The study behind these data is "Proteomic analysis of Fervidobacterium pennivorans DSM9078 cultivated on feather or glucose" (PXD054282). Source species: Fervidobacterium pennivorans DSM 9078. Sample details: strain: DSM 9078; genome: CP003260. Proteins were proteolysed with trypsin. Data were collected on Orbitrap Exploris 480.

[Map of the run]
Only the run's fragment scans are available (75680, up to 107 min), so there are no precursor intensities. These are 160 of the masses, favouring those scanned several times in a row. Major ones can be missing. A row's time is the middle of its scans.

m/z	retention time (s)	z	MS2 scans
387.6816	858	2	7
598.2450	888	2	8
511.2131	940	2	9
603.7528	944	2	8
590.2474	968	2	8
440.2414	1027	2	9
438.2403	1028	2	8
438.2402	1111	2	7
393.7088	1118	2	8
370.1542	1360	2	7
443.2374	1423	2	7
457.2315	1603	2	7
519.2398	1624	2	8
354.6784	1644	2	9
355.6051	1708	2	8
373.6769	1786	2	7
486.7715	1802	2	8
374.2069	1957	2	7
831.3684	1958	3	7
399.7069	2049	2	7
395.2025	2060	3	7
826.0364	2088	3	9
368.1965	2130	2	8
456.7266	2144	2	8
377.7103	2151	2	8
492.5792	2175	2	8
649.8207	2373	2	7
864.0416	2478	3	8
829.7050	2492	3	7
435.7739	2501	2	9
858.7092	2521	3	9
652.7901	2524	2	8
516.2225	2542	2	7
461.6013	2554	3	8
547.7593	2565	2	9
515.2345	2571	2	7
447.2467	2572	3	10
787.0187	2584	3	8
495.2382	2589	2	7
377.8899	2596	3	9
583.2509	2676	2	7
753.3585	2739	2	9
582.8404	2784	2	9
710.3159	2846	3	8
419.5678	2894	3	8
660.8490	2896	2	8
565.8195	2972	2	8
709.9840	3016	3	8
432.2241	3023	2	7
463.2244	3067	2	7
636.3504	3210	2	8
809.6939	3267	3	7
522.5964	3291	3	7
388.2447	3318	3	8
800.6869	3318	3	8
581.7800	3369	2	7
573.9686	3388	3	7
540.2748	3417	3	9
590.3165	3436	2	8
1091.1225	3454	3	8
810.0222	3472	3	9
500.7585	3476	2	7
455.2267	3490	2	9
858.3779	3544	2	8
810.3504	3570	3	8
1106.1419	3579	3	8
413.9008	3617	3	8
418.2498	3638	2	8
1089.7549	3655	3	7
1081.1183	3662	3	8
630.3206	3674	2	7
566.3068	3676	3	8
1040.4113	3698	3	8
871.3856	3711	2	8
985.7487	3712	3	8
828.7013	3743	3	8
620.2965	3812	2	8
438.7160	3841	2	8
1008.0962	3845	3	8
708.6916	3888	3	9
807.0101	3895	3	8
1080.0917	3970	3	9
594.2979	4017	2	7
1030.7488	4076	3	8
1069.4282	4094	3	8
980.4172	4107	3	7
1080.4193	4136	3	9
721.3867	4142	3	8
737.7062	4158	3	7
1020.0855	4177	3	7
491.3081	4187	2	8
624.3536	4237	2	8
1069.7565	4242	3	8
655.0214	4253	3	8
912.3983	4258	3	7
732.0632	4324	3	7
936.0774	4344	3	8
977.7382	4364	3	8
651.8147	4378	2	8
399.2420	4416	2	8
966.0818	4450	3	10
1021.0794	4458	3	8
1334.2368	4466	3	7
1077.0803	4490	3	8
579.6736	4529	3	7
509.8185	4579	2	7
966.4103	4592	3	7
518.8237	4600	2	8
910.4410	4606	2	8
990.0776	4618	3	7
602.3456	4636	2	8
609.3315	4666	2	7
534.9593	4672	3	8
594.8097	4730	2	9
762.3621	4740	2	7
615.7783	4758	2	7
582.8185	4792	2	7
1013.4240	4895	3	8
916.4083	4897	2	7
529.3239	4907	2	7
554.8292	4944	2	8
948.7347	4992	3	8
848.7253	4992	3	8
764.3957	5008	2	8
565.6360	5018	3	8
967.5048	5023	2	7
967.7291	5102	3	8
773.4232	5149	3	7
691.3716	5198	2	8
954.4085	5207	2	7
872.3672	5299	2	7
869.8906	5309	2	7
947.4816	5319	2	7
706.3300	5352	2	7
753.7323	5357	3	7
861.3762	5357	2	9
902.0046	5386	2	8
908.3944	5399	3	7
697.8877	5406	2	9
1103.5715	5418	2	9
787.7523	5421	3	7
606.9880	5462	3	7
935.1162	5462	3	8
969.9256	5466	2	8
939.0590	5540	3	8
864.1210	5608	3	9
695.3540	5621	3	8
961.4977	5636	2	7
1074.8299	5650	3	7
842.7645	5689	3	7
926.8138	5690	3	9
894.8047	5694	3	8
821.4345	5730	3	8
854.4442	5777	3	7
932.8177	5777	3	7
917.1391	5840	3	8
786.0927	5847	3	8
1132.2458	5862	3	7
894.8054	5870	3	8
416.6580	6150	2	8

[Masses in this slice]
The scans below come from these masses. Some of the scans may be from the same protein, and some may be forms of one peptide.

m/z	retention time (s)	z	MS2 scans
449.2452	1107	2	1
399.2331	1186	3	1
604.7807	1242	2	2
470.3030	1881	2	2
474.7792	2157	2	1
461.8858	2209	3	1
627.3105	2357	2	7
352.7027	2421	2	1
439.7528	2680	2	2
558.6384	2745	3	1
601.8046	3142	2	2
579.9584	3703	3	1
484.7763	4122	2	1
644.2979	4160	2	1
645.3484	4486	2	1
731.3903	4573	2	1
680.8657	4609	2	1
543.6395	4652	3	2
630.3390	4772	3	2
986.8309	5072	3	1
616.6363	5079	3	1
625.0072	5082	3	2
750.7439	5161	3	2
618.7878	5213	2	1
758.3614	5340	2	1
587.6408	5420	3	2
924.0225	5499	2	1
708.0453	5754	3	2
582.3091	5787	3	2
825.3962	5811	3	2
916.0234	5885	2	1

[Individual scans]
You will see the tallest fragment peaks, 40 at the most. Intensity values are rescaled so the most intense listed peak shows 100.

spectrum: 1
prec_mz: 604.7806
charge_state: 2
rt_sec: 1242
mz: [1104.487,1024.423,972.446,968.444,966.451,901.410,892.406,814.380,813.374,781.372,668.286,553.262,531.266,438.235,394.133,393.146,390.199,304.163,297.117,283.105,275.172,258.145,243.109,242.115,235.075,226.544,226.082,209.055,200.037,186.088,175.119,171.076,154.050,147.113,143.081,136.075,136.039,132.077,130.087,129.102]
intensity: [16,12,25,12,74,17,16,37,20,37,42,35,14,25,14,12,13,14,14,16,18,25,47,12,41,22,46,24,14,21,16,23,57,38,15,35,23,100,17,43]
Match: NQGQLDDYQK
Assignment confidence: 0.99
Also possible: n/a
Protein: ABC-type sugar transport system, periplasmic component (Ferpe_0448, H9UAP5)
Marked peaks: y1 (147.113), y2 (275.172), y3 (438.235), y4 (553.262), y5 (668.286), y6 (781.372), y8 (966.451), b2 (243.109), y1-18 (129.102), y1-17 (130.087), y2-17 (258.145), y7-17 (892.406), b2-17 (226.082), b3-17 (283.105), internal-QG (186.088), imm(Y) (136.075)

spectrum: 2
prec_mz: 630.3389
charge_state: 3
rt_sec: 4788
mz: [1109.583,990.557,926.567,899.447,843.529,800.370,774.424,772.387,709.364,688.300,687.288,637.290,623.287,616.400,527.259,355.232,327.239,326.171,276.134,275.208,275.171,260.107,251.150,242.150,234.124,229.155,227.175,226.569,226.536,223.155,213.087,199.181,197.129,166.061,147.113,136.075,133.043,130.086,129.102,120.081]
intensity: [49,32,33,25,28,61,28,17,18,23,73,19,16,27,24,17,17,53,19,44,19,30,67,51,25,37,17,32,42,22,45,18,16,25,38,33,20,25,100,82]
Match: LHFEC[Carbamidomethyl]IVM[Oxidation]NLDLLKK
Assignment confidence: 0.99
Also possible: n/a
Protein: ABC-type sugar transport system, periplasmic component (Ferpe_0448, H9UAP5)
Marked peaks: y1 (147.113), y2 (275.208), y5 (616.400), y7 (843.529), y8 (990.557), b2 (251.150), b4 (527.259), b5 (687.288), b6 (800.370), b7 (899.447), y1-18 (129.102), y1-17 (130.086), y8-64 (926.567), a2 (223.155), internal-LL-28 (199.181), internal-LL (227.175), imm(F) (120.081), imm(C(cam)) (133.043)

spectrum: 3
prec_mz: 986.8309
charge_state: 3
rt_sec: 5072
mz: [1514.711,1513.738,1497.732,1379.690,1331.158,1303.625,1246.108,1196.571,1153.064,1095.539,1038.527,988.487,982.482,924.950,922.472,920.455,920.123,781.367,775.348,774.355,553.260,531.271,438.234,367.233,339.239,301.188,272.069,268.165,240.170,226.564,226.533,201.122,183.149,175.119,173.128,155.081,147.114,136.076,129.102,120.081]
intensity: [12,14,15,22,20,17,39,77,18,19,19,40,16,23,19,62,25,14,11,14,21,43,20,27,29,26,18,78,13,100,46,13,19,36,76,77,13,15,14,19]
Compared with scan 1, the neutral mass is about 1749.92 Da heavier. The peaks in common include that scan's y1, y3, y4 and y6.
Match: SIPGLVSDDLINQELRNQGQLDDYQK
Assignment confidence: 0.90
Also possible: n/a
Protein: ABC-type sugar transport system, periplasmic component (Ferpe_0448, H9UAP5)
Marked peaks: y1 (147.114), y3 (438.234), y4 (553.260), y6 (781.367), y15^2 (924.950), y18^2 (1095.539), y19^2 (1153.064), y20^2 (1196.571), y21^2 (1246.108), y23^2 (1331.158), y24^2 (1379.690), y24^3 (920.123), b2 (201.122), y1-18 (129.102), a2 (173.128), internal-IPG (268.165), internal-PGLV (367.233), imm(Y) (136.076), y24^3 isotope (920.455)

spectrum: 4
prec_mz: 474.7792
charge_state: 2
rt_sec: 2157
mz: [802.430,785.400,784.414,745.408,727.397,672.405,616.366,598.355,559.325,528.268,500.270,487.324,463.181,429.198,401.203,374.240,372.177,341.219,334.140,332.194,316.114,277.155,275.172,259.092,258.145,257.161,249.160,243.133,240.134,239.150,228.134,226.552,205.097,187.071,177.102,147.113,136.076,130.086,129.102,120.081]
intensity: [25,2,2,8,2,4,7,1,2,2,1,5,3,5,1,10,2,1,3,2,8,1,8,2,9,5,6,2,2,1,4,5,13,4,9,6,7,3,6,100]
Match: YIIVQAGGK
Assignment confidence: 0.85
Also possible: n/a
Protein: Nucleoside-diphosphate-sugar pyrophosphorylase family protein (Ferpe_1864, H9UEH1)
Marked peaks: y1 (147.113), y4 (332.194), y6 (559.325), y7 (672.405), b2 (277.155), y1-18 (129.102), y1-17 (130.086), a2 (249.160), imm(Y) (136.076)
Further peaks fit a co-eluting peptide: FGEEIVQK (2+), giving b2 (205.097), y2 (275.172), b3 (334.140), y3 (374.240), b4 (463.181), y4 (487.324), y5 (616.366), y6 (745.408), y7 (802.430)

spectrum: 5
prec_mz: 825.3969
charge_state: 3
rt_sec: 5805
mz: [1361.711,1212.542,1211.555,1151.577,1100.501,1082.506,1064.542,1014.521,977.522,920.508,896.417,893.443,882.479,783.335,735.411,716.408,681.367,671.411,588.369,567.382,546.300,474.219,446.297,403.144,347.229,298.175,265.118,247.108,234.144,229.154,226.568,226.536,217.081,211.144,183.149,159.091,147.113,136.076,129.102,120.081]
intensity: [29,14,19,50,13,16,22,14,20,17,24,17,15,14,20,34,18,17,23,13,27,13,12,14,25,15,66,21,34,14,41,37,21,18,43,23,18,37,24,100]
Match: EYSGINHLWEFDTFM[Oxidation]AAVLSK
Assignment confidence: 0.90
Also possible: n/a
Protein: ABC-type sugar transport system, periplasmic component (Ferpe_0448, H9UAP5)
Marked peaks: y1 (147.113), y2 (234.144), y3 (347.229), y4 (446.297), y6 (588.369), y7 (735.411), y8 (882.479), b9 (1100.501), y1-18 (129.102), y7-64 (671.411), b7-18 (783.335), b8-18 (896.417), b9-18 (1082.506), b10-18 (1211.555), b10-17 (1212.542), a2 (265.118), internal-DT (217.081), imm(F) (120.081), imm(Y) (136.076), imm(W) (159.091)

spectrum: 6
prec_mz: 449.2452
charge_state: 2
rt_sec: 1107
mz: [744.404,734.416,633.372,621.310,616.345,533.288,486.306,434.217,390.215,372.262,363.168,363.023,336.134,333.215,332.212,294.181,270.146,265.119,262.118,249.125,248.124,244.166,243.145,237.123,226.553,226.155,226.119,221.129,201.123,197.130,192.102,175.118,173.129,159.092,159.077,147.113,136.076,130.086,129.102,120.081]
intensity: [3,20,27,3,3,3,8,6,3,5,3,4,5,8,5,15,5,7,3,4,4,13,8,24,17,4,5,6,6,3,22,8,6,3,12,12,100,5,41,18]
Match: YTFNKPK
Assignment confidence: 0.99
Also possible: n/a
Protein: Nucleoside-diphosphate-sugar pyrophosphorylase family protein (Ferpe_1864, H9UEH1)
Marked peaks: y1 (147.113), y2 (244.166), y3 (372.262), y4 (486.306), y5 (633.372), y6 (734.416), b2 (265.119), y1-18 (129.102), y1-17 (130.086), y2-18 (226.155), y5-17 (616.345), a2 (237.123), internal-TF-28 (221.129), internal-NK (243.145), internal-TF (249.125), internal-FN (262.118), internal-TFN (363.168), internal-FNK (390.215), imm(F) (120.081), imm(Y) (136.076)

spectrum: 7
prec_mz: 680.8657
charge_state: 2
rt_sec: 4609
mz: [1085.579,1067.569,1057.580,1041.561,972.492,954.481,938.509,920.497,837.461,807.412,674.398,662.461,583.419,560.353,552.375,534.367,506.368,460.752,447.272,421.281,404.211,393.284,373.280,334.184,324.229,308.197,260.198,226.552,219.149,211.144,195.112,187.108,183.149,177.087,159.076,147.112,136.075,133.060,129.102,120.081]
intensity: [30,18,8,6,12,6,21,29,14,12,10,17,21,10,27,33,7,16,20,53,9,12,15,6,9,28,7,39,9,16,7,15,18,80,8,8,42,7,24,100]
Match: LPVHINYTFVSA
Assignment confidence: 0.99
Also possible: n/a
Protein: ABC-type sugar transport system, periplasmic component (Ferpe_0448, H9UAP5)
Marked peaks: y2 (177.087), b2 (211.144), b4 (447.272), b5 (560.353), b6 (674.398), b7 (837.461), b8 (938.509), b9 (1085.579), y2-18 (159.076), b8-18 (920.497), b8-18^2 (460.752), b9-18 (1067.569), a2 (183.149), a9 (1057.580), internal-VS (187.108), internal-PVH (334.184), imm(F) (120.081), imm(Y) (136.075)

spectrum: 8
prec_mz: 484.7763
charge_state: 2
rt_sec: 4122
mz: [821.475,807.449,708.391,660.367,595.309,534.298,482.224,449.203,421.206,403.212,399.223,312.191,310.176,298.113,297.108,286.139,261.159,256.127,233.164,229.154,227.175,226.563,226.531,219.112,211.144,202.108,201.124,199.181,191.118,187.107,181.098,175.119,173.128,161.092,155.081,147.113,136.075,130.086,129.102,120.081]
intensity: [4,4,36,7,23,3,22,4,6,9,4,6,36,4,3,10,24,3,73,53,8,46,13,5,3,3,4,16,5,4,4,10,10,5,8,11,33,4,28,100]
Match: FIIIGDYK
Assignment confidence: 0.99
Also possible: n/a
Protein: Nucleoside-diphosphate-sugar pyrophosphorylase family protein (Ferpe_1864, H9UEH1)
Marked peaks: y1 (147.113), y2 (310.176), y4 (482.224), y5 (595.309), y6 (708.391), y7 (821.475), b2 (261.159), y1-18 (129.102), y1-17 (130.086), a2 (233.164), internal-II-28 (199.181), internal-II (227.175), internal-IGD (286.139), internal-IIGD (399.223), internal-IGDY (449.203), imm(F) (120.081), imm(Y) (136.075)

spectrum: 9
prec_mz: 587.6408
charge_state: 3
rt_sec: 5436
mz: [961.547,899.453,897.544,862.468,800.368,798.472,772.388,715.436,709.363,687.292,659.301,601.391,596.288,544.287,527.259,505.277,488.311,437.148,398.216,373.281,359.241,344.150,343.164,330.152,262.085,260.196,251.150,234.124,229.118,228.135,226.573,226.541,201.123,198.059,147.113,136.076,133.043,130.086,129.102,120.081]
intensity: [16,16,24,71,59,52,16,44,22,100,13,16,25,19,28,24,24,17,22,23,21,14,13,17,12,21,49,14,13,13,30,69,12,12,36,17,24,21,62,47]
Against scan 2, the neutral mass is about 128.09 Da lighter. Shared peaks include scan 2's b2, b4, b5, b6, b7 and y1. Shifted by that mass: scan 2's y5 to 488.311 (y4 here), y7 to 715.436 (y6 here), y8 to 862.468 (y7 here).
Match: LHFEC[Carbamidomethyl]IVM[Oxidation]NLDLLK
Assignment confidence: 0.99
Also possible: n/a
Protein: ABC-type sugar transport system, periplasmic component (Ferpe_0448, H9UAP5)
Marked peaks: y1 (147.113), y2 (260.196), y3 (373.281), y4 (488.311), y5 (601.391), y6 (715.436), y7 (862.468), y8 (961.547), b2 (251.150), b3 (398.216), b4 (527.259), b5 (687.292), b5^2 (344.150), b6 (800.368), b7 (899.453), y1-18 (129.102), y1-17 (130.086), y7-64 (798.472), y8-64 (897.544), a5 (659.301), internal-LD-28 (201.123), internal-NL (228.135), internal-LD (229.118), internal-M[Oxidation]N (262.085), internal-NLD (343.164), internal-FEC[Carbamidomethyl] (437.148), imm(F) (120.081), imm(C(cam)) (133.043)

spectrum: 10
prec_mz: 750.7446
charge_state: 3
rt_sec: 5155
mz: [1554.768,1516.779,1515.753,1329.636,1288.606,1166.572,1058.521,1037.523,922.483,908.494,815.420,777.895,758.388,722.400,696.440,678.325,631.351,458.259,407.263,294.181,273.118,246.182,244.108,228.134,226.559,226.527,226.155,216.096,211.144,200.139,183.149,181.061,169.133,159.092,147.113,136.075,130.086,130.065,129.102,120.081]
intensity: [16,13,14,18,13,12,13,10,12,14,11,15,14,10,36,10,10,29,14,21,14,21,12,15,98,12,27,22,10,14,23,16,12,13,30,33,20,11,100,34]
Match: KLNLQVPKYEEWTVDLFK
Assignment confidence: 0.99
Also possible: n/a
Protein: ABC-type sugar transport system, periplasmic component (Ferpe_0448, H9UAP5)
Marked peaks: y1 (147.113), y2 (294.181), y3 (407.263), y6 (722.400), y7 (908.494), y8 (1037.523), y9 (1166.572), y10 (1329.636), y12 (1554.768), y12^2 (777.895), b6 (696.440), b15^2 (922.483), y1-18 (129.102), y1-17 (130.086), b4-18^2 (226.155), internal-LN-28 (200.139), internal-LN (228.134), imm(F) (120.081), imm(Y) (136.075), imm(W) (159.092)

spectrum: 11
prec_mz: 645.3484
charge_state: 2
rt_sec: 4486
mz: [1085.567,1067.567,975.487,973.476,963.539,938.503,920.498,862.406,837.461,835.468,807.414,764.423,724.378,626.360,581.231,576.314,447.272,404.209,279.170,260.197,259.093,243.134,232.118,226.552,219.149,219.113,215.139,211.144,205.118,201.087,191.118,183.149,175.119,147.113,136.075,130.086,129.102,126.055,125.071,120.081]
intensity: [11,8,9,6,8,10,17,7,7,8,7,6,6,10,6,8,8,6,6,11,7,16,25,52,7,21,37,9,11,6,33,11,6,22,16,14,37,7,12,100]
Relative to scan 7, the neutral mass is about 71.03 Da lighter. Recurring here: that scan's b2, b4, b7, b8 and b9.
Match: LPVHINYTFVS
Assignment confidence: 0.99
Also possible: n/a
Protein: ABC-type sugar transport system, periplasmic component (Ferpe_0448, H9UAP5)
Marked peaks: y2 (205.118), b2 (211.144), b4 (447.272), b7 (837.461), b8 (938.503), b9 (1085.567), b8-18 (920.498), b9-18 (1067.567), a2 (183.149), internal-PVHINY (724.378), imm(F) (120.081), imm(Y) (136.075)

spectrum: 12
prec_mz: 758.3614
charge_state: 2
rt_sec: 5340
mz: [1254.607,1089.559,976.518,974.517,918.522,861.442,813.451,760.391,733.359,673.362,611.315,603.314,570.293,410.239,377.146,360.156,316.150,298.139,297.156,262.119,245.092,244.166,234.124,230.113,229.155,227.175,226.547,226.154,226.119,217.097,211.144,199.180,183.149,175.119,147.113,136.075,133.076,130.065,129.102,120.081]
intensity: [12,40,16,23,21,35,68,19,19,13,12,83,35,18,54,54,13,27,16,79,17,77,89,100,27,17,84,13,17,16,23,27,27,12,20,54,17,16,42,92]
Match: NFDYYPLPFDPK
Assignment confidence: 0.99
Also possible: n/a
Protein: ABC-type sugar transport system, periplasmic component (Ferpe_0448, H9UAP5)
Marked peaks: y1 (147.113), y2 (244.166), y5 (603.314), y7 (813.451), y8 (976.518), y9^2 (570.293), y10 (1254.607), b2 (262.119), b3 (377.146), y1-18 (129.102), y2-18 (226.154), b2-17 (245.092), a2 (234.124), internal-PL-28 (183.149), internal-PL (211.144), internal-PFD (360.156), imm(F) (120.081), imm(Y) (136.075)

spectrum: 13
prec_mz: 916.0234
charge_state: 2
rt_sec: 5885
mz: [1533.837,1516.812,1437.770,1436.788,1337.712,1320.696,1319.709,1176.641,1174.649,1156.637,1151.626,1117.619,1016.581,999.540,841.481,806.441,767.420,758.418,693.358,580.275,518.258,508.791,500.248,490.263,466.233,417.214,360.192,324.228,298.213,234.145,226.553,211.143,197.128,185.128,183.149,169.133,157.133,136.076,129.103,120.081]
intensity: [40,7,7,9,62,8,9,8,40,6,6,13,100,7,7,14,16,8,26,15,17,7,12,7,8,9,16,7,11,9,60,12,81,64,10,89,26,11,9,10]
Match: ALIPVYGTPLILNTMSK
Assignment confidence: 0.99
Also possible: n/a
Protein: Nucleoside-diphosphate-sugar pyrophosphorylase family protein (Ferpe_1864, H9UEH1)
Marked peaks: y2 (234.145), y4 (466.233), y5 (580.275), y6 (693.358), y7 (806.441), y9 (1016.581), y9^2 (508.791), y10 (1117.619), y11 (1174.649), y12 (1337.712), y13 (1436.788), y14 (1533.837), y14^2 (767.420), b2 (185.128), b3 (298.213), y1-18 (129.103), y9-17 (999.540), y11-18 (1156.637), y12-18 (1319.709), y12-17 (1320.696), y14-17 (1516.812), y14-18^2 (758.418), a2 (157.133), internal-PV-28 (169.133), internal-IP-28 (183.149), internal-PV (197.128), internal-IP (211.143), internal-LIP (324.228), internal-PVY (360.192), internal-PVYG (417.214), internal-PVYGT (518.258), imm(Y) (136.076)

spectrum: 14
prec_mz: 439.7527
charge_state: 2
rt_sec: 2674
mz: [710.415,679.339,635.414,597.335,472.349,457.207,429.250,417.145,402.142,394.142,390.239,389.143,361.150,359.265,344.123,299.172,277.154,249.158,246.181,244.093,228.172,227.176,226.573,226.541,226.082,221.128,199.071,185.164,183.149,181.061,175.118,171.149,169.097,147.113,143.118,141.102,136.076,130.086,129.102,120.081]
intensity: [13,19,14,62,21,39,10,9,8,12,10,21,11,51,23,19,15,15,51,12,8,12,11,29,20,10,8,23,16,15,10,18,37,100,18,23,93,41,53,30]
Match: ENYILVK
Assignment confidence: 0.99
Also possible: n/a
Protein: Nucleoside-diphosphate-sugar pyrophosphorylase family protein (Ferpe_1864, H9UEH1)
Marked peaks: y1 (147.113), y2 (246.181), y3 (359.265), y4 (472.349), y5 (635.414), b2 (244.093), y1-18 (129.102), y1-17 (130.086), y2-18 (228.172), b2-18 (226.082), b3-18 (389.143), internal-IL (227.176), internal-YI-28 (249.158), internal-YI (277.154), internal-YIL (390.239), imm(Y) (136.076)

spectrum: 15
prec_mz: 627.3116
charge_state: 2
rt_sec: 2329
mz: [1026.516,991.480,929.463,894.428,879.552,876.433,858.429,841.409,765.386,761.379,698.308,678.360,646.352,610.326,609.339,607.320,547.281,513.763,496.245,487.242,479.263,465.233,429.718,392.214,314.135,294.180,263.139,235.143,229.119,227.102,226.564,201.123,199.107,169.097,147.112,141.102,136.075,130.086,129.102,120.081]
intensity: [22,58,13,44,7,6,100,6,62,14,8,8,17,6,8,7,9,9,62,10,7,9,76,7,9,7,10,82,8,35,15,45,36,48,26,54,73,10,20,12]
Match: YVPESAQNAFK
Assignment confidence: 0.99
Also possible: n/a
Protein: ABC-type sugar transport system, periplasmic component (Ferpe_0448, H9UAP5)
Marked peaks: y1 (147.112), y2 (294.180), y4 (479.263), y5 (607.320), y6 (678.360), y7 (765.386), y8 (894.428), y9 (991.480), y9^2 (496.245), b2 (263.139), y1-18 (129.102), y1-17 (130.086), y9-18^2 (487.242), a2 (235.143), internal-PE-28 (199.107), internal-PE (227.102), internal-PES (314.135), imm(F) (120.081), imm(Y) (136.075)
Further peaks fit a co-eluting peptide: DIPAPDVNTNAK (2+), giving b2 (229.119), y5 (547.281), y6 (646.352), y7 (761.379), y8 (858.429), y9 (929.463), y10 (1026.516)

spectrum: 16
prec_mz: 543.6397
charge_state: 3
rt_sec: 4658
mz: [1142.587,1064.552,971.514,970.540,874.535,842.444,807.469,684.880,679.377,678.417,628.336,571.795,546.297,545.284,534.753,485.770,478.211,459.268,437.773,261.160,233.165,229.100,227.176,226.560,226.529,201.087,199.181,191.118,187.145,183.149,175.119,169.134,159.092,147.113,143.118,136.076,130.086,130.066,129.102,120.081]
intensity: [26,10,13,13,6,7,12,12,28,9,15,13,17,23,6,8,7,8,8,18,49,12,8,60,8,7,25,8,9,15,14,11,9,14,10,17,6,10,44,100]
Against scan 8, the neutral mass is about 660.36 Da heavier. Shared peaks include scan 8's b2. Moved by the same mass: that scan's y1 to 807.469 (y6 here), y2 to 970.540 (y7 here), y4 to 1142.587 (y9 here).
Match: FIIIGDYKYEVLR
Assignment confidence: 0.99
Also possible: n/a
Protein: Nucleoside-diphosphate-sugar pyrophosphorylase family protein (Ferpe_1864, H9UEH1)
Marked peaks: y1 (175.119), y5 (679.377), y6 (807.469), y7 (970.540), y7^2 (485.770), y9 (1142.587), y9^2 (571.795), y10^2 (628.336), y11^2 (684.880), b2 (261.160), a2 (233.165), internal-II-28 (199.181), internal-II (227.176), imm(F) (120.081), imm(Y) (136.076)

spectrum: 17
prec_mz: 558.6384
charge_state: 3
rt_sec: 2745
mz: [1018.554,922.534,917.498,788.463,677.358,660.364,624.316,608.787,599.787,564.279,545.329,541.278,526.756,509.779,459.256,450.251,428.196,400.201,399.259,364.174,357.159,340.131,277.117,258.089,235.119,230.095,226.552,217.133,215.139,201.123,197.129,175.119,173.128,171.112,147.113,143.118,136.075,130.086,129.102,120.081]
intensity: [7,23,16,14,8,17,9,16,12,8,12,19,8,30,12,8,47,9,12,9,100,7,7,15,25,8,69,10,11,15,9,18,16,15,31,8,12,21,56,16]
Match: HPFELQPTHEVLVK
Assignment confidence: 0.90
Also possible: n/a
Protein: Nucleoside-diphosphate-sugar pyrophosphorylase family protein (Ferpe_1864, H9UEH1)
Marked peaks: y1 (147.113), y8 (922.534), b2 (235.119), b5 (624.316), b10^2 (608.787), y1-18 (129.102), y1-17 (130.086), b3-18 (364.174), b10-18^2 (599.787), internal-PTHEV (564.279), internal-PTHEVL (677.358), imm(F) (120.081)

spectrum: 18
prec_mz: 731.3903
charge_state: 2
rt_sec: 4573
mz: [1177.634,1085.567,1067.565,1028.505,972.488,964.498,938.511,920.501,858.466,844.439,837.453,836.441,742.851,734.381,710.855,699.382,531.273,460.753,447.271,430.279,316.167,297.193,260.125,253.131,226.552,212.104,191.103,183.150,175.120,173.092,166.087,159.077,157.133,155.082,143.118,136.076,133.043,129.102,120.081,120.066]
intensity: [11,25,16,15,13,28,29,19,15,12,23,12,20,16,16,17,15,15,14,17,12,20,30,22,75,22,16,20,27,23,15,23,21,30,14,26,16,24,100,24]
Compared with scan 7, this peptide measures about 101.05 Da heavier. Recurring here: scan 7's b4, b7, b8 and b9.
Match: LPVHINYTFVSAT
Assignment confidence: 0.99
Also possible: n/a
Protein: ABC-type sugar transport system, periplasmic component (Ferpe_0448, H9UAP5)
Marked peaks: y1 (120.066), y2 (191.103), b4 (447.271), b7 (837.453), b8 (938.511), b9 (1085.567), y2-18 (173.092), y3-18 (260.125), b8-18 (920.501), b8-18^2 (460.753), b9-18 (1067.565), a2 (183.150), internal-SA (159.077), imm(F) (120.081), imm(Y) (136.076)

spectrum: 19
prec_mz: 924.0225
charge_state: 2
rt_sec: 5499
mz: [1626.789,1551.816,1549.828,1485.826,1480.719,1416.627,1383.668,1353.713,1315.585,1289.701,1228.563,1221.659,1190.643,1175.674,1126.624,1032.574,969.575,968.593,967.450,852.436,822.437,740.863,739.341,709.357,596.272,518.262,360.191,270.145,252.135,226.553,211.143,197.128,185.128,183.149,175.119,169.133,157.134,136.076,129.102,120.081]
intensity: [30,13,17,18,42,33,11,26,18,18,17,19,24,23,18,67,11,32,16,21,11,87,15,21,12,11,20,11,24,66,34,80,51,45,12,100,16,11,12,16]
Compared with scan 13, this peptide measures about 16.00 Da heavier. Recurring here: that scan's b2. Moved by the same mass: that scan's y5 to 596.272, y6 to 709.357, y7 to 822.437, y9 to 1032.574, y11 to 1190.643.
Match: ALIPVYGTPLILNTM[Oxidation]SK
Assignment confidence: 0.99
Also possible: n/a
Protein: Nucleoside-diphosphate-sugar pyrophosphorylase family protein (Ferpe_1864, H9UEH1)
Marked peaks: y5 (596.272), y6 (709.357), y7 (822.437), y9 (1032.574), y11 (1190.643), y12 (1353.713), y14 (1549.828), b2 (185.128), y1-18 (129.102), y12-64 (1289.701), y14-64 (1485.826), a2 (157.134), internal-PVY (360.191), internal-PVYGT (518.262), imm(Y) (136.076)

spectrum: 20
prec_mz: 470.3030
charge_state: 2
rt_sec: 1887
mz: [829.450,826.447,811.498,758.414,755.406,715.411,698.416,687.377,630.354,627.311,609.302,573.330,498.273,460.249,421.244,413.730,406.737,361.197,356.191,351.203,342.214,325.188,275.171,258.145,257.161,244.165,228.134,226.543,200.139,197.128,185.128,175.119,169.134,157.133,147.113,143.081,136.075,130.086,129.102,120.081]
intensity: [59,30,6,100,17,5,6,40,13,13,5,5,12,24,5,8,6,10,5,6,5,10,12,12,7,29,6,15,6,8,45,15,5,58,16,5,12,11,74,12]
Match: KLNLQVPK
Assignment confidence: 0.90
Also possible: n/a
Protein: ABC-type sugar transport system, periplasmic component (Ferpe_0448, H9UAP5)
Marked peaks: y1 (147.113), y2 (244.165), y6 (698.416), y7 (811.498), y1-18 (129.102), y1-17 (130.086)
Further peaks fit a co-eluting peptide: IAKEFGFK (2+), giving b2 (185.128), y3 (351.203), y4 (498.273), y5 (627.311), y6 (755.406), y7 (826.447)

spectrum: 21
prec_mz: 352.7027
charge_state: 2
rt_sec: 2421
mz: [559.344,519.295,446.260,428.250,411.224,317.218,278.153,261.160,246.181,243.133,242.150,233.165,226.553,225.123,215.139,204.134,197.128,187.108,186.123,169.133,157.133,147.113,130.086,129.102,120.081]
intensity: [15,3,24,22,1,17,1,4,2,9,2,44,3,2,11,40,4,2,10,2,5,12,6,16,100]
Match: no reliable match

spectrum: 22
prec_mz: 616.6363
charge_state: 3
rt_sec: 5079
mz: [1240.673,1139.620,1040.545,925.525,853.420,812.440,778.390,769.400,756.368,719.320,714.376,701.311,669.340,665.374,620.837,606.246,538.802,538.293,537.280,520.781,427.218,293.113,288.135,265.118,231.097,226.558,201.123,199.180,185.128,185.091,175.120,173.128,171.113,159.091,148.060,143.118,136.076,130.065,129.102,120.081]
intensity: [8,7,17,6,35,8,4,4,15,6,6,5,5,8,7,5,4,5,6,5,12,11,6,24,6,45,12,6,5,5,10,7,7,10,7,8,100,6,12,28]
Match: YEEWTVDLFKQYAR
Assignment confidence: 0.99
Also possible: n/a
Protein: ABC-type sugar transport system, periplasmic component (Ferpe_0448, H9UAP5)
Marked peaks: y1 (175.120), y4 (537.280), y5 (665.374), y6 (812.440), y7 (925.525), y8 (1040.545), y8^2 (520.781), y9 (1139.620), y10 (1240.673), y10^2 (620.837), y12^2 (778.390), b2 (293.113), y12-18^2 (769.400), a2 (265.118), internal-TV-28 (173.128), internal-TV (201.123), internal-WT (288.135), imm(F) (120.081), imm(Y) (136.076), imm(W) (159.091)

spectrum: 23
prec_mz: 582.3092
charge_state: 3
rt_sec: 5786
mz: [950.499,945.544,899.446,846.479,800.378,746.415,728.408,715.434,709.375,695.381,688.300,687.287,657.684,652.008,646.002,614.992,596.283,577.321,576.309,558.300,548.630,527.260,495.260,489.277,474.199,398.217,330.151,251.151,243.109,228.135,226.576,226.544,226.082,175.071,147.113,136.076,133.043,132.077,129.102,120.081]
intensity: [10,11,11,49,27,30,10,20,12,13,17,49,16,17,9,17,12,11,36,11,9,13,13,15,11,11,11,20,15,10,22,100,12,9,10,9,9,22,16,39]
Relative to scan 9, the neutral mass is about 15.99 Da lighter. Shared peaks include scan 9's b2, b3, b4, b5, b6, b7, y1 and y6. Shifted by that mass: scan 9's y7 to 846.479, y8 to 945.544.
Match: LHFEC[Carbamidomethyl]IVMNLDLLK
Assignment confidence: 0.99
Also possible: n/a
Protein: ABC-type sugar transport system, periplasmic component (Ferpe_0448, H9UAP5)
Marked peaks: y1 (147.113), y6 (715.434), y7 (846.479), y8 (945.544), b2 (251.151), b3 (398.217), b4 (527.260), b5 (687.287), b6 (800.378), b7 (899.446), y1-18 (129.102), precursor-18^3 (576.309), internal-MNLD (474.199), imm(F) (120.081), imm(C(cam)) (133.043)

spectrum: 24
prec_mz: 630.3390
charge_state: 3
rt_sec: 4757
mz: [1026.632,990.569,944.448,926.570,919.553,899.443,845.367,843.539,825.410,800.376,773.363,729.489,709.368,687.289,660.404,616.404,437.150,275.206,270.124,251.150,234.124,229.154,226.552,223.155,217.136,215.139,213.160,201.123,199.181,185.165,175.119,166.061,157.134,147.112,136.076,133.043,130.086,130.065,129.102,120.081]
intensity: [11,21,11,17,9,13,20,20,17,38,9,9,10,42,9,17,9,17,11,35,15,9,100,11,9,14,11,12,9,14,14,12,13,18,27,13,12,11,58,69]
The same precursor as scan 2. The peaks in common include that scan's b5, b6, b7, y1, y2, y5, y7 and y8.
Match: LHFEC[Carbamidomethyl]IVM[Oxidation]NLDLLKK
Assignment confidence: 0.99
Also possible: n/a
Protein: ABC-type sugar transport system, periplasmic component (Ferpe_0448, H9UAP5)
Marked peaks: y1 (147.112), y2 (275.206), y5 (616.404), y6 (729.489), y7 (843.539), y8 (990.569), b2 (251.150), b5 (687.289), b6 (800.376), b7 (899.443), y1-18 (129.102), y1-17 (130.086), y8-64 (926.570), a2 (223.155), internal-IV-28 (185.165), internal-IV (213.160), internal-FEC[Carbamidomethyl] (437.150), imm(F) (120.081), imm(C(cam)) (133.043)

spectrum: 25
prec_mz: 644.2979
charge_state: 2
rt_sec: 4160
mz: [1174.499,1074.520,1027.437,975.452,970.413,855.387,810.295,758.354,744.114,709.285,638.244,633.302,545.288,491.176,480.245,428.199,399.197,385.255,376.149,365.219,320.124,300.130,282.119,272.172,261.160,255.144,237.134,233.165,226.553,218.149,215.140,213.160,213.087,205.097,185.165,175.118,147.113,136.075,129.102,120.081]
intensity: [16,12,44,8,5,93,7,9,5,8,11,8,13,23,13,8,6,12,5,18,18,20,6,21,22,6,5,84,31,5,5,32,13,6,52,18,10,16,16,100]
Match: IFGDPDYDFAK
Assignment confidence: 0.99
Also possible: n/a
Protein: Nucleoside-diphosphate-sugar pyrophosphorylase family protein (Ferpe_1864, H9UEH1)
Marked peaks: y1 (147.113), y2 (218.149), y3 (365.219), y4 (480.245), y7 (855.387), y7^2 (428.199), y8 (970.413), y9 (1027.437), y10 (1174.499), b2 (261.160), y1-18 (129.102), a2 (233.165), internal-FG (205.097), internal-DP (213.087), internal-FGD (320.124), internal-PDY (376.149), internal-DPDY (491.176), internal-PDYDF (638.244), internal-PDYDFA (709.285), imm(F) (120.081), imm(Y) (136.075)

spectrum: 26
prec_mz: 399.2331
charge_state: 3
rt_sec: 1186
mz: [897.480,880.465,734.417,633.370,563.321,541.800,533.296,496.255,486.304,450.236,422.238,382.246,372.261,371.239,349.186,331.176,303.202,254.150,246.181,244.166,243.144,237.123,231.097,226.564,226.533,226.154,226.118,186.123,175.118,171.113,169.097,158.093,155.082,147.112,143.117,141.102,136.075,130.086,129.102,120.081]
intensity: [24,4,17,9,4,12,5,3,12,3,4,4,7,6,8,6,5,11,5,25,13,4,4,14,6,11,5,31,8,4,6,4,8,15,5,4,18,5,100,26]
Against scan 6, this peptide measures about 298.20 Da heavier. Recurring here: scan 6's y1, y2, y3, y4, y5 and y6. Shifted by that mass: scan 6's b2 to 563.321 (b5 here).
Match: LGKYTFNKPK
Assignment confidence: 0.99
Also possible: n/a
Protein: Nucleoside-diphosphate-sugar pyrophosphorylase family protein (Ferpe_1864, H9UEH1)
Marked peaks: y1 (147.112), y2 (244.166), y3 (372.261), y4 (486.304), y5 (633.370), y6 (734.417), y7 (897.480), y9^2 (541.800), b2 (171.113), b5 (563.321), y1-18 (129.102), y1-17 (130.086), y2-18 (226.154), y7-17 (880.465), y9-17^2 (533.296), b3-18^2 (141.102), a2 (143.117), internal-GK (186.123), internal-NK (243.144), internal-GKY (349.186), internal-GKYT (450.236), imm(F) (120.081), imm(Y) (136.075)

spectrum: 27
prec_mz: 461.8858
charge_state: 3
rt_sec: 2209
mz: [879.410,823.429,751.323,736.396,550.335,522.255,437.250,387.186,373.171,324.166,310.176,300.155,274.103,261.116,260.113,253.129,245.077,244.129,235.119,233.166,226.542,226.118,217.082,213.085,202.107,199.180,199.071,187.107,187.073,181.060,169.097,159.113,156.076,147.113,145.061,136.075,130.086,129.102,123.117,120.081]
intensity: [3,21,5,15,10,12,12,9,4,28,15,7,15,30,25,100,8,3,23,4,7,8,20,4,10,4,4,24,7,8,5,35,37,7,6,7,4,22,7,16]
Match: DEFLKNDPDYK
Assignment confidence: 0.95
Also possible: n/a
Protein: ABC-type sugar transport system, periplasmic component (Ferpe_0448, H9UAP5)
Marked peaks: y1 (147.113), y2 (310.176), y4 (522.255), y6 (751.323), b2 (245.077), y1-18 (129.102), y1-17 (130.086), a2 (217.082), imm(F) (120.081), imm(Y) (136.075)

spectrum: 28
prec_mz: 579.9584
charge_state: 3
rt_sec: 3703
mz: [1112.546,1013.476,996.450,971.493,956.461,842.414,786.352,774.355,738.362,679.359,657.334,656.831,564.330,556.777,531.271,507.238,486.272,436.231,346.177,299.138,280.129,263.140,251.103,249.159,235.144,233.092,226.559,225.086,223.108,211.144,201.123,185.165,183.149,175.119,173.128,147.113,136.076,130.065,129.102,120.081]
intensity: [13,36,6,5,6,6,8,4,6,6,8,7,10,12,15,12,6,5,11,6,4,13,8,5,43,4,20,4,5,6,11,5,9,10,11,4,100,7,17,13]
Match: VYYSLVGNYDKFNR
Assignment confidence: 0.99
Also possible: n/a
Protein: Nucleoside-diphosphate-sugar pyrophosphorylase family protein (Ferpe_1864, H9UEH1)
Marked peaks: y1 (175.119), y3 (436.231), y4 (564.330), y5 (679.359), y6 (842.414), y7 (956.461), y8 (1013.476), y8^2 (507.238), y9 (1112.546), y9^2 (556.777), y11^2 (656.831), y12^2 (738.362), b2 (263.140), y8-17 (996.450), a2 (235.144), internal-SL-28 (173.128), internal-SL (201.123), internal-YS-28 (223.108), internal-YS-18 (233.092), internal-YS (251.103), imm(F) (120.081), imm(Y) (136.076), y11^2 isotope (657.334)

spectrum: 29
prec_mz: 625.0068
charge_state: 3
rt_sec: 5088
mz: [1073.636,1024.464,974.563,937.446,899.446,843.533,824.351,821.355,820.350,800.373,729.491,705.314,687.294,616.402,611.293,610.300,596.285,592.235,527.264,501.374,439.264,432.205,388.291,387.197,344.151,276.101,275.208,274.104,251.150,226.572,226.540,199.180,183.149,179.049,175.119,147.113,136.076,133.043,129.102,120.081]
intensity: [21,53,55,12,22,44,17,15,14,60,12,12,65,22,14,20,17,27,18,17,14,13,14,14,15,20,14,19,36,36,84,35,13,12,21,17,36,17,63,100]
Against scan 2, this peptide measures about 16.00 Da lighter. Recurring here: that scan's b4, b5, b6, b7, y1, y2, y5 and y7. Shifted by that mass: that scan's y8 to 974.563.
Match: LHFEC[Carbamidomethyl]IVMNLDLLKK
Assignment confidence: 0.99
Also possible: n/a
Protein: ABC-type sugar transport system, periplasmic component (Ferpe_0448, H9UAP5)
Marked peaks: y1 (147.113), y2 (275.208), y3 (388.291), y4 (501.374), y5 (616.402), y6 (729.491), y7 (843.533), y8 (974.563), y9 (1073.636), b2 (251.150), b4 (527.264), b5 (687.294), b5^2 (344.151), b6 (800.373), b7 (899.446), y1-18 (129.102), imm(F) (120.081), imm(C(cam)) (133.043)

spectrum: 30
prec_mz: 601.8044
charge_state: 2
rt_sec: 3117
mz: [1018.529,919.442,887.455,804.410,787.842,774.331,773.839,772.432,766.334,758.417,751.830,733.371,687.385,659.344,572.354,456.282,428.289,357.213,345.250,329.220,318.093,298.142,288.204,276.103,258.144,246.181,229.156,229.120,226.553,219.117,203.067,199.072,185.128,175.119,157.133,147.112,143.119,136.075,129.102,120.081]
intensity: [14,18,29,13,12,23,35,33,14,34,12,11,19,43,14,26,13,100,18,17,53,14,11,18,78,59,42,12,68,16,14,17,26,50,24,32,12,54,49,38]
Match: SDDLINQELR
Assignment confidence: 0.99
Also possible: n/a
Protein: ABC-type sugar transport system, periplasmic component (Ferpe_0448, H9UAP5)
Marked peaks: y1 (175.119), y2 (288.204), y5 (659.344), y6 (772.432), b2 (203.067), b3 (318.093)

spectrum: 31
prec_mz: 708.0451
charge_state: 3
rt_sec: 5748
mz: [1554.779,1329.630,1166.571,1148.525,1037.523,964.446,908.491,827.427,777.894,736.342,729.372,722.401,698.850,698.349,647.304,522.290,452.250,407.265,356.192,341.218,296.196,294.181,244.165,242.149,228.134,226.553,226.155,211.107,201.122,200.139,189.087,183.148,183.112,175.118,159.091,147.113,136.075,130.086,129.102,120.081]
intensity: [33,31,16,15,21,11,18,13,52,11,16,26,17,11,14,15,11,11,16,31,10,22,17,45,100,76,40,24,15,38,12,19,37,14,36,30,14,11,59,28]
Relative to scan 10, this peptide measures about 128.10 Da lighter. Recurring here: that scan's y3, y6, y7, y8, y9, y10, y12 and y12^2.
Match: LNLQVPKYEEWTVDLFK
Assignment confidence: 0.99
Also possible: n/a
Protein: ABC-type sugar transport system, periplasmic component (Ferpe_0448, H9UAP5)
Marked peaks: y1 (147.113), y2 (294.181), y3 (407.265), y4 (522.290), y6 (722.401), y7 (908.491), y8 (1037.523), y9 (1166.571), y10 (1329.630), y11^2 (729.372), y12 (1554.779), y12^2 (777.894), y13^2 (827.427), b2 (228.134), b3 (341.218), y1-18 (129.102), y1-17 (130.086), b2-17 (211.107), b4-17 (452.250), a2 (200.139), internal-TV-18 (183.112), internal-TV (201.122), internal-PK (226.155), internal-LQ (242.149), internal-NLQ (356.192), internal-PKYEE (647.304), imm(F) (120.081), imm(Y) (136.075), imm(W) (159.091)

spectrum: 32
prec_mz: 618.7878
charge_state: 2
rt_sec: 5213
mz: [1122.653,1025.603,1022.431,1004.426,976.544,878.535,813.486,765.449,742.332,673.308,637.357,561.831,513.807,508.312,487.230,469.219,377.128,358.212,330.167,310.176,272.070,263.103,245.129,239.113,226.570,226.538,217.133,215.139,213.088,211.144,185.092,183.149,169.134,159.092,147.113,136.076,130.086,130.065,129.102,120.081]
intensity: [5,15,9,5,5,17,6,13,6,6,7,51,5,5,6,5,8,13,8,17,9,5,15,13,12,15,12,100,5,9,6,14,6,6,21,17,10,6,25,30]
Match: HTTFWSFDPV
Assignment confidence: 0.99
Also possible: n/a
Protein: ABC-type sugar transport system, periplasmic component (Ferpe_0448, H9UAP5)
Marked peaks: y2 (215.139), y3 (330.167), b2 (239.113), b4 (487.230), b5 (673.308), b8 (1022.431), b4-18 (469.219), b6-18 (742.332), b8-18 (1004.426), imm(F) (120.081), imm(W) (159.092)

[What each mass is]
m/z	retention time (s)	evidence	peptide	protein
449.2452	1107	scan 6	YTFNKPK	Nucleoside-diphosphate-sugar pyrophosphorylase family protein (H9UEH1)
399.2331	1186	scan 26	LGKYTFNKPK	Nucleoside-diphosphate-sugar pyrophosphorylase family protein (H9UEH1)
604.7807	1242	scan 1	NQGQLDDYQK	ABC-type sugar transport system, periplasmic component (H9UAP5)
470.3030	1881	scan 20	KLNLQVPK	ABC-type sugar transport system, periplasmic component (H9UAP5)
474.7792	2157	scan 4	YIIVQAGGK	Nucleoside-diphosphate-sugar pyrophosphorylase family protein (H9UEH1)
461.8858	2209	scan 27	DEFLKNDPDYK	ABC-type sugar transport system, periplasmic component (H9UAP5)
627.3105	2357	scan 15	YVPESAQNAFK	ABC-type sugar transport system, periplasmic component (H9UAP5)
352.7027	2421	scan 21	unlabelled	-
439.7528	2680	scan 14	ENYILVK	Nucleoside-diphosphate-sugar pyrophosphorylase family protein (H9UEH1)
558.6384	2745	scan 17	HPFELQPTHEVLVK	Nucleoside-diphosphate-sugar pyrophosphorylase family protein (H9UEH1)
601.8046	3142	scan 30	SDDLINQELR	ABC-type sugar transport system, periplasmic component (H9UAP5)
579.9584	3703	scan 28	VYYSLVGNYDKFNR	Nucleoside-diphosphate-sugar pyrophosphorylase family protein (H9UEH1)
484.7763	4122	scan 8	FIIIGDYK	Nucleoside-diphosphate-sugar pyrophosphorylase family protein (H9UEH1)
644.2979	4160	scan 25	IFGDPDYDFAK	Nucleoside-diphosphate-sugar pyrophosphorylase family protein (H9UEH1)
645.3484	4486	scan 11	LPVHINYTFVS	ABC-type sugar transport system, periplasmic component (H9UAP5)
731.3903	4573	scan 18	LPVHINYTFVSAT	ABC-type sugar transport system, periplasmic component (H9UAP5)
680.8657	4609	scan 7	LPVHINYTFVSA	ABC-type sugar transport system, periplasmic component (H9UAP5)
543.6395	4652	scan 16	FIIIGDYKYEVLR	Nucleoside-diphosphate-sugar pyrophosphorylase family protein (H9UEH1)
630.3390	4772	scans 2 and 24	LHFEC[Carbamidomethyl]IVM[Oxidation]NLDLLKK	ABC-type sugar transport system, periplasmic component (H9UAP5)
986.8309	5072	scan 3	SIPGLVSDDLINQELRNQGQLDDYQK	ABC-type sugar transport system, periplasmic component (H9UAP5)
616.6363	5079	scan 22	YEEWTVDLFKQYAR	ABC-type sugar transport system, periplasmic component (H9UAP5)
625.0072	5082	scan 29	LHFEC[Carbamidomethyl]IVMNLDLLKK	ABC-type sugar transport system, periplasmic component (H9UAP5)
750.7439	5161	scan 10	KLNLQVPKYEEWTVDLFK	ABC-type sugar transport system, periplasmic component (H9UAP5)
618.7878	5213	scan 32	HTTFWSFDPV	ABC-type sugar transport system, periplasmic component (H9UAP5)
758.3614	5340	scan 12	NFDYYPLPFDPK	ABC-type sugar transport system, periplasmic component (H9UAP5)
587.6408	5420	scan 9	LHFEC[Carbamidomethyl]IVM[Oxidation]NLDLLK	ABC-type sugar transport system, periplasmic component (H9UAP5)
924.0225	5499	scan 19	ALIPVYGTPLILNTM[Oxidation]SK	Nucleoside-diphosphate-sugar pyrophosphorylase family protein (H9UEH1)
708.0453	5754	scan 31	LNLQVPKYEEWTVDLFK	ABC-type sugar transport system, periplasmic component (H9UAP5)
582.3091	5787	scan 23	LHFEC[Carbamidomethyl]IVMNLDLLK	ABC-type sugar transport system, periplasmic component (H9UAP5)
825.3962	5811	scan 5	EYSGINHLWEFDTFM[Oxidation]AAVLSK	ABC-type sugar transport system, periplasmic component (H9UAP5)
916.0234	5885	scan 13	ALIPVYGTPLILNTMSK	Nucleoside-diphosphate-sugar pyrophosphorylase family protein (H9UEH1)

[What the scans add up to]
- Scans 1, 2, 3, 5, 7, 9, 10, 11, 12, 15, 18, 20, 22, 23, 24, 27, 29, 30, 31 and 32: 17 peptides of ABC-type sugar transport system, periplasmic component (Ferpe_0448, H9UAP5). These scans cover residues 98-119, 131-166, 172-202, 225-250, 283-294 and 299-311 of its 462 residues.
- Scans 4, 6, 8, 13, 14, 16, 17, 19, 25, 26 and 28: 10 peptides of Nucleoside-diphosphate-sugar pyrophosphorylase family protein (Ferpe_1864, H9UEH1). These scans cover residues 6-14, 18-44, 50-62, 71-77, 273-286 and 397-421 of its 498 residues.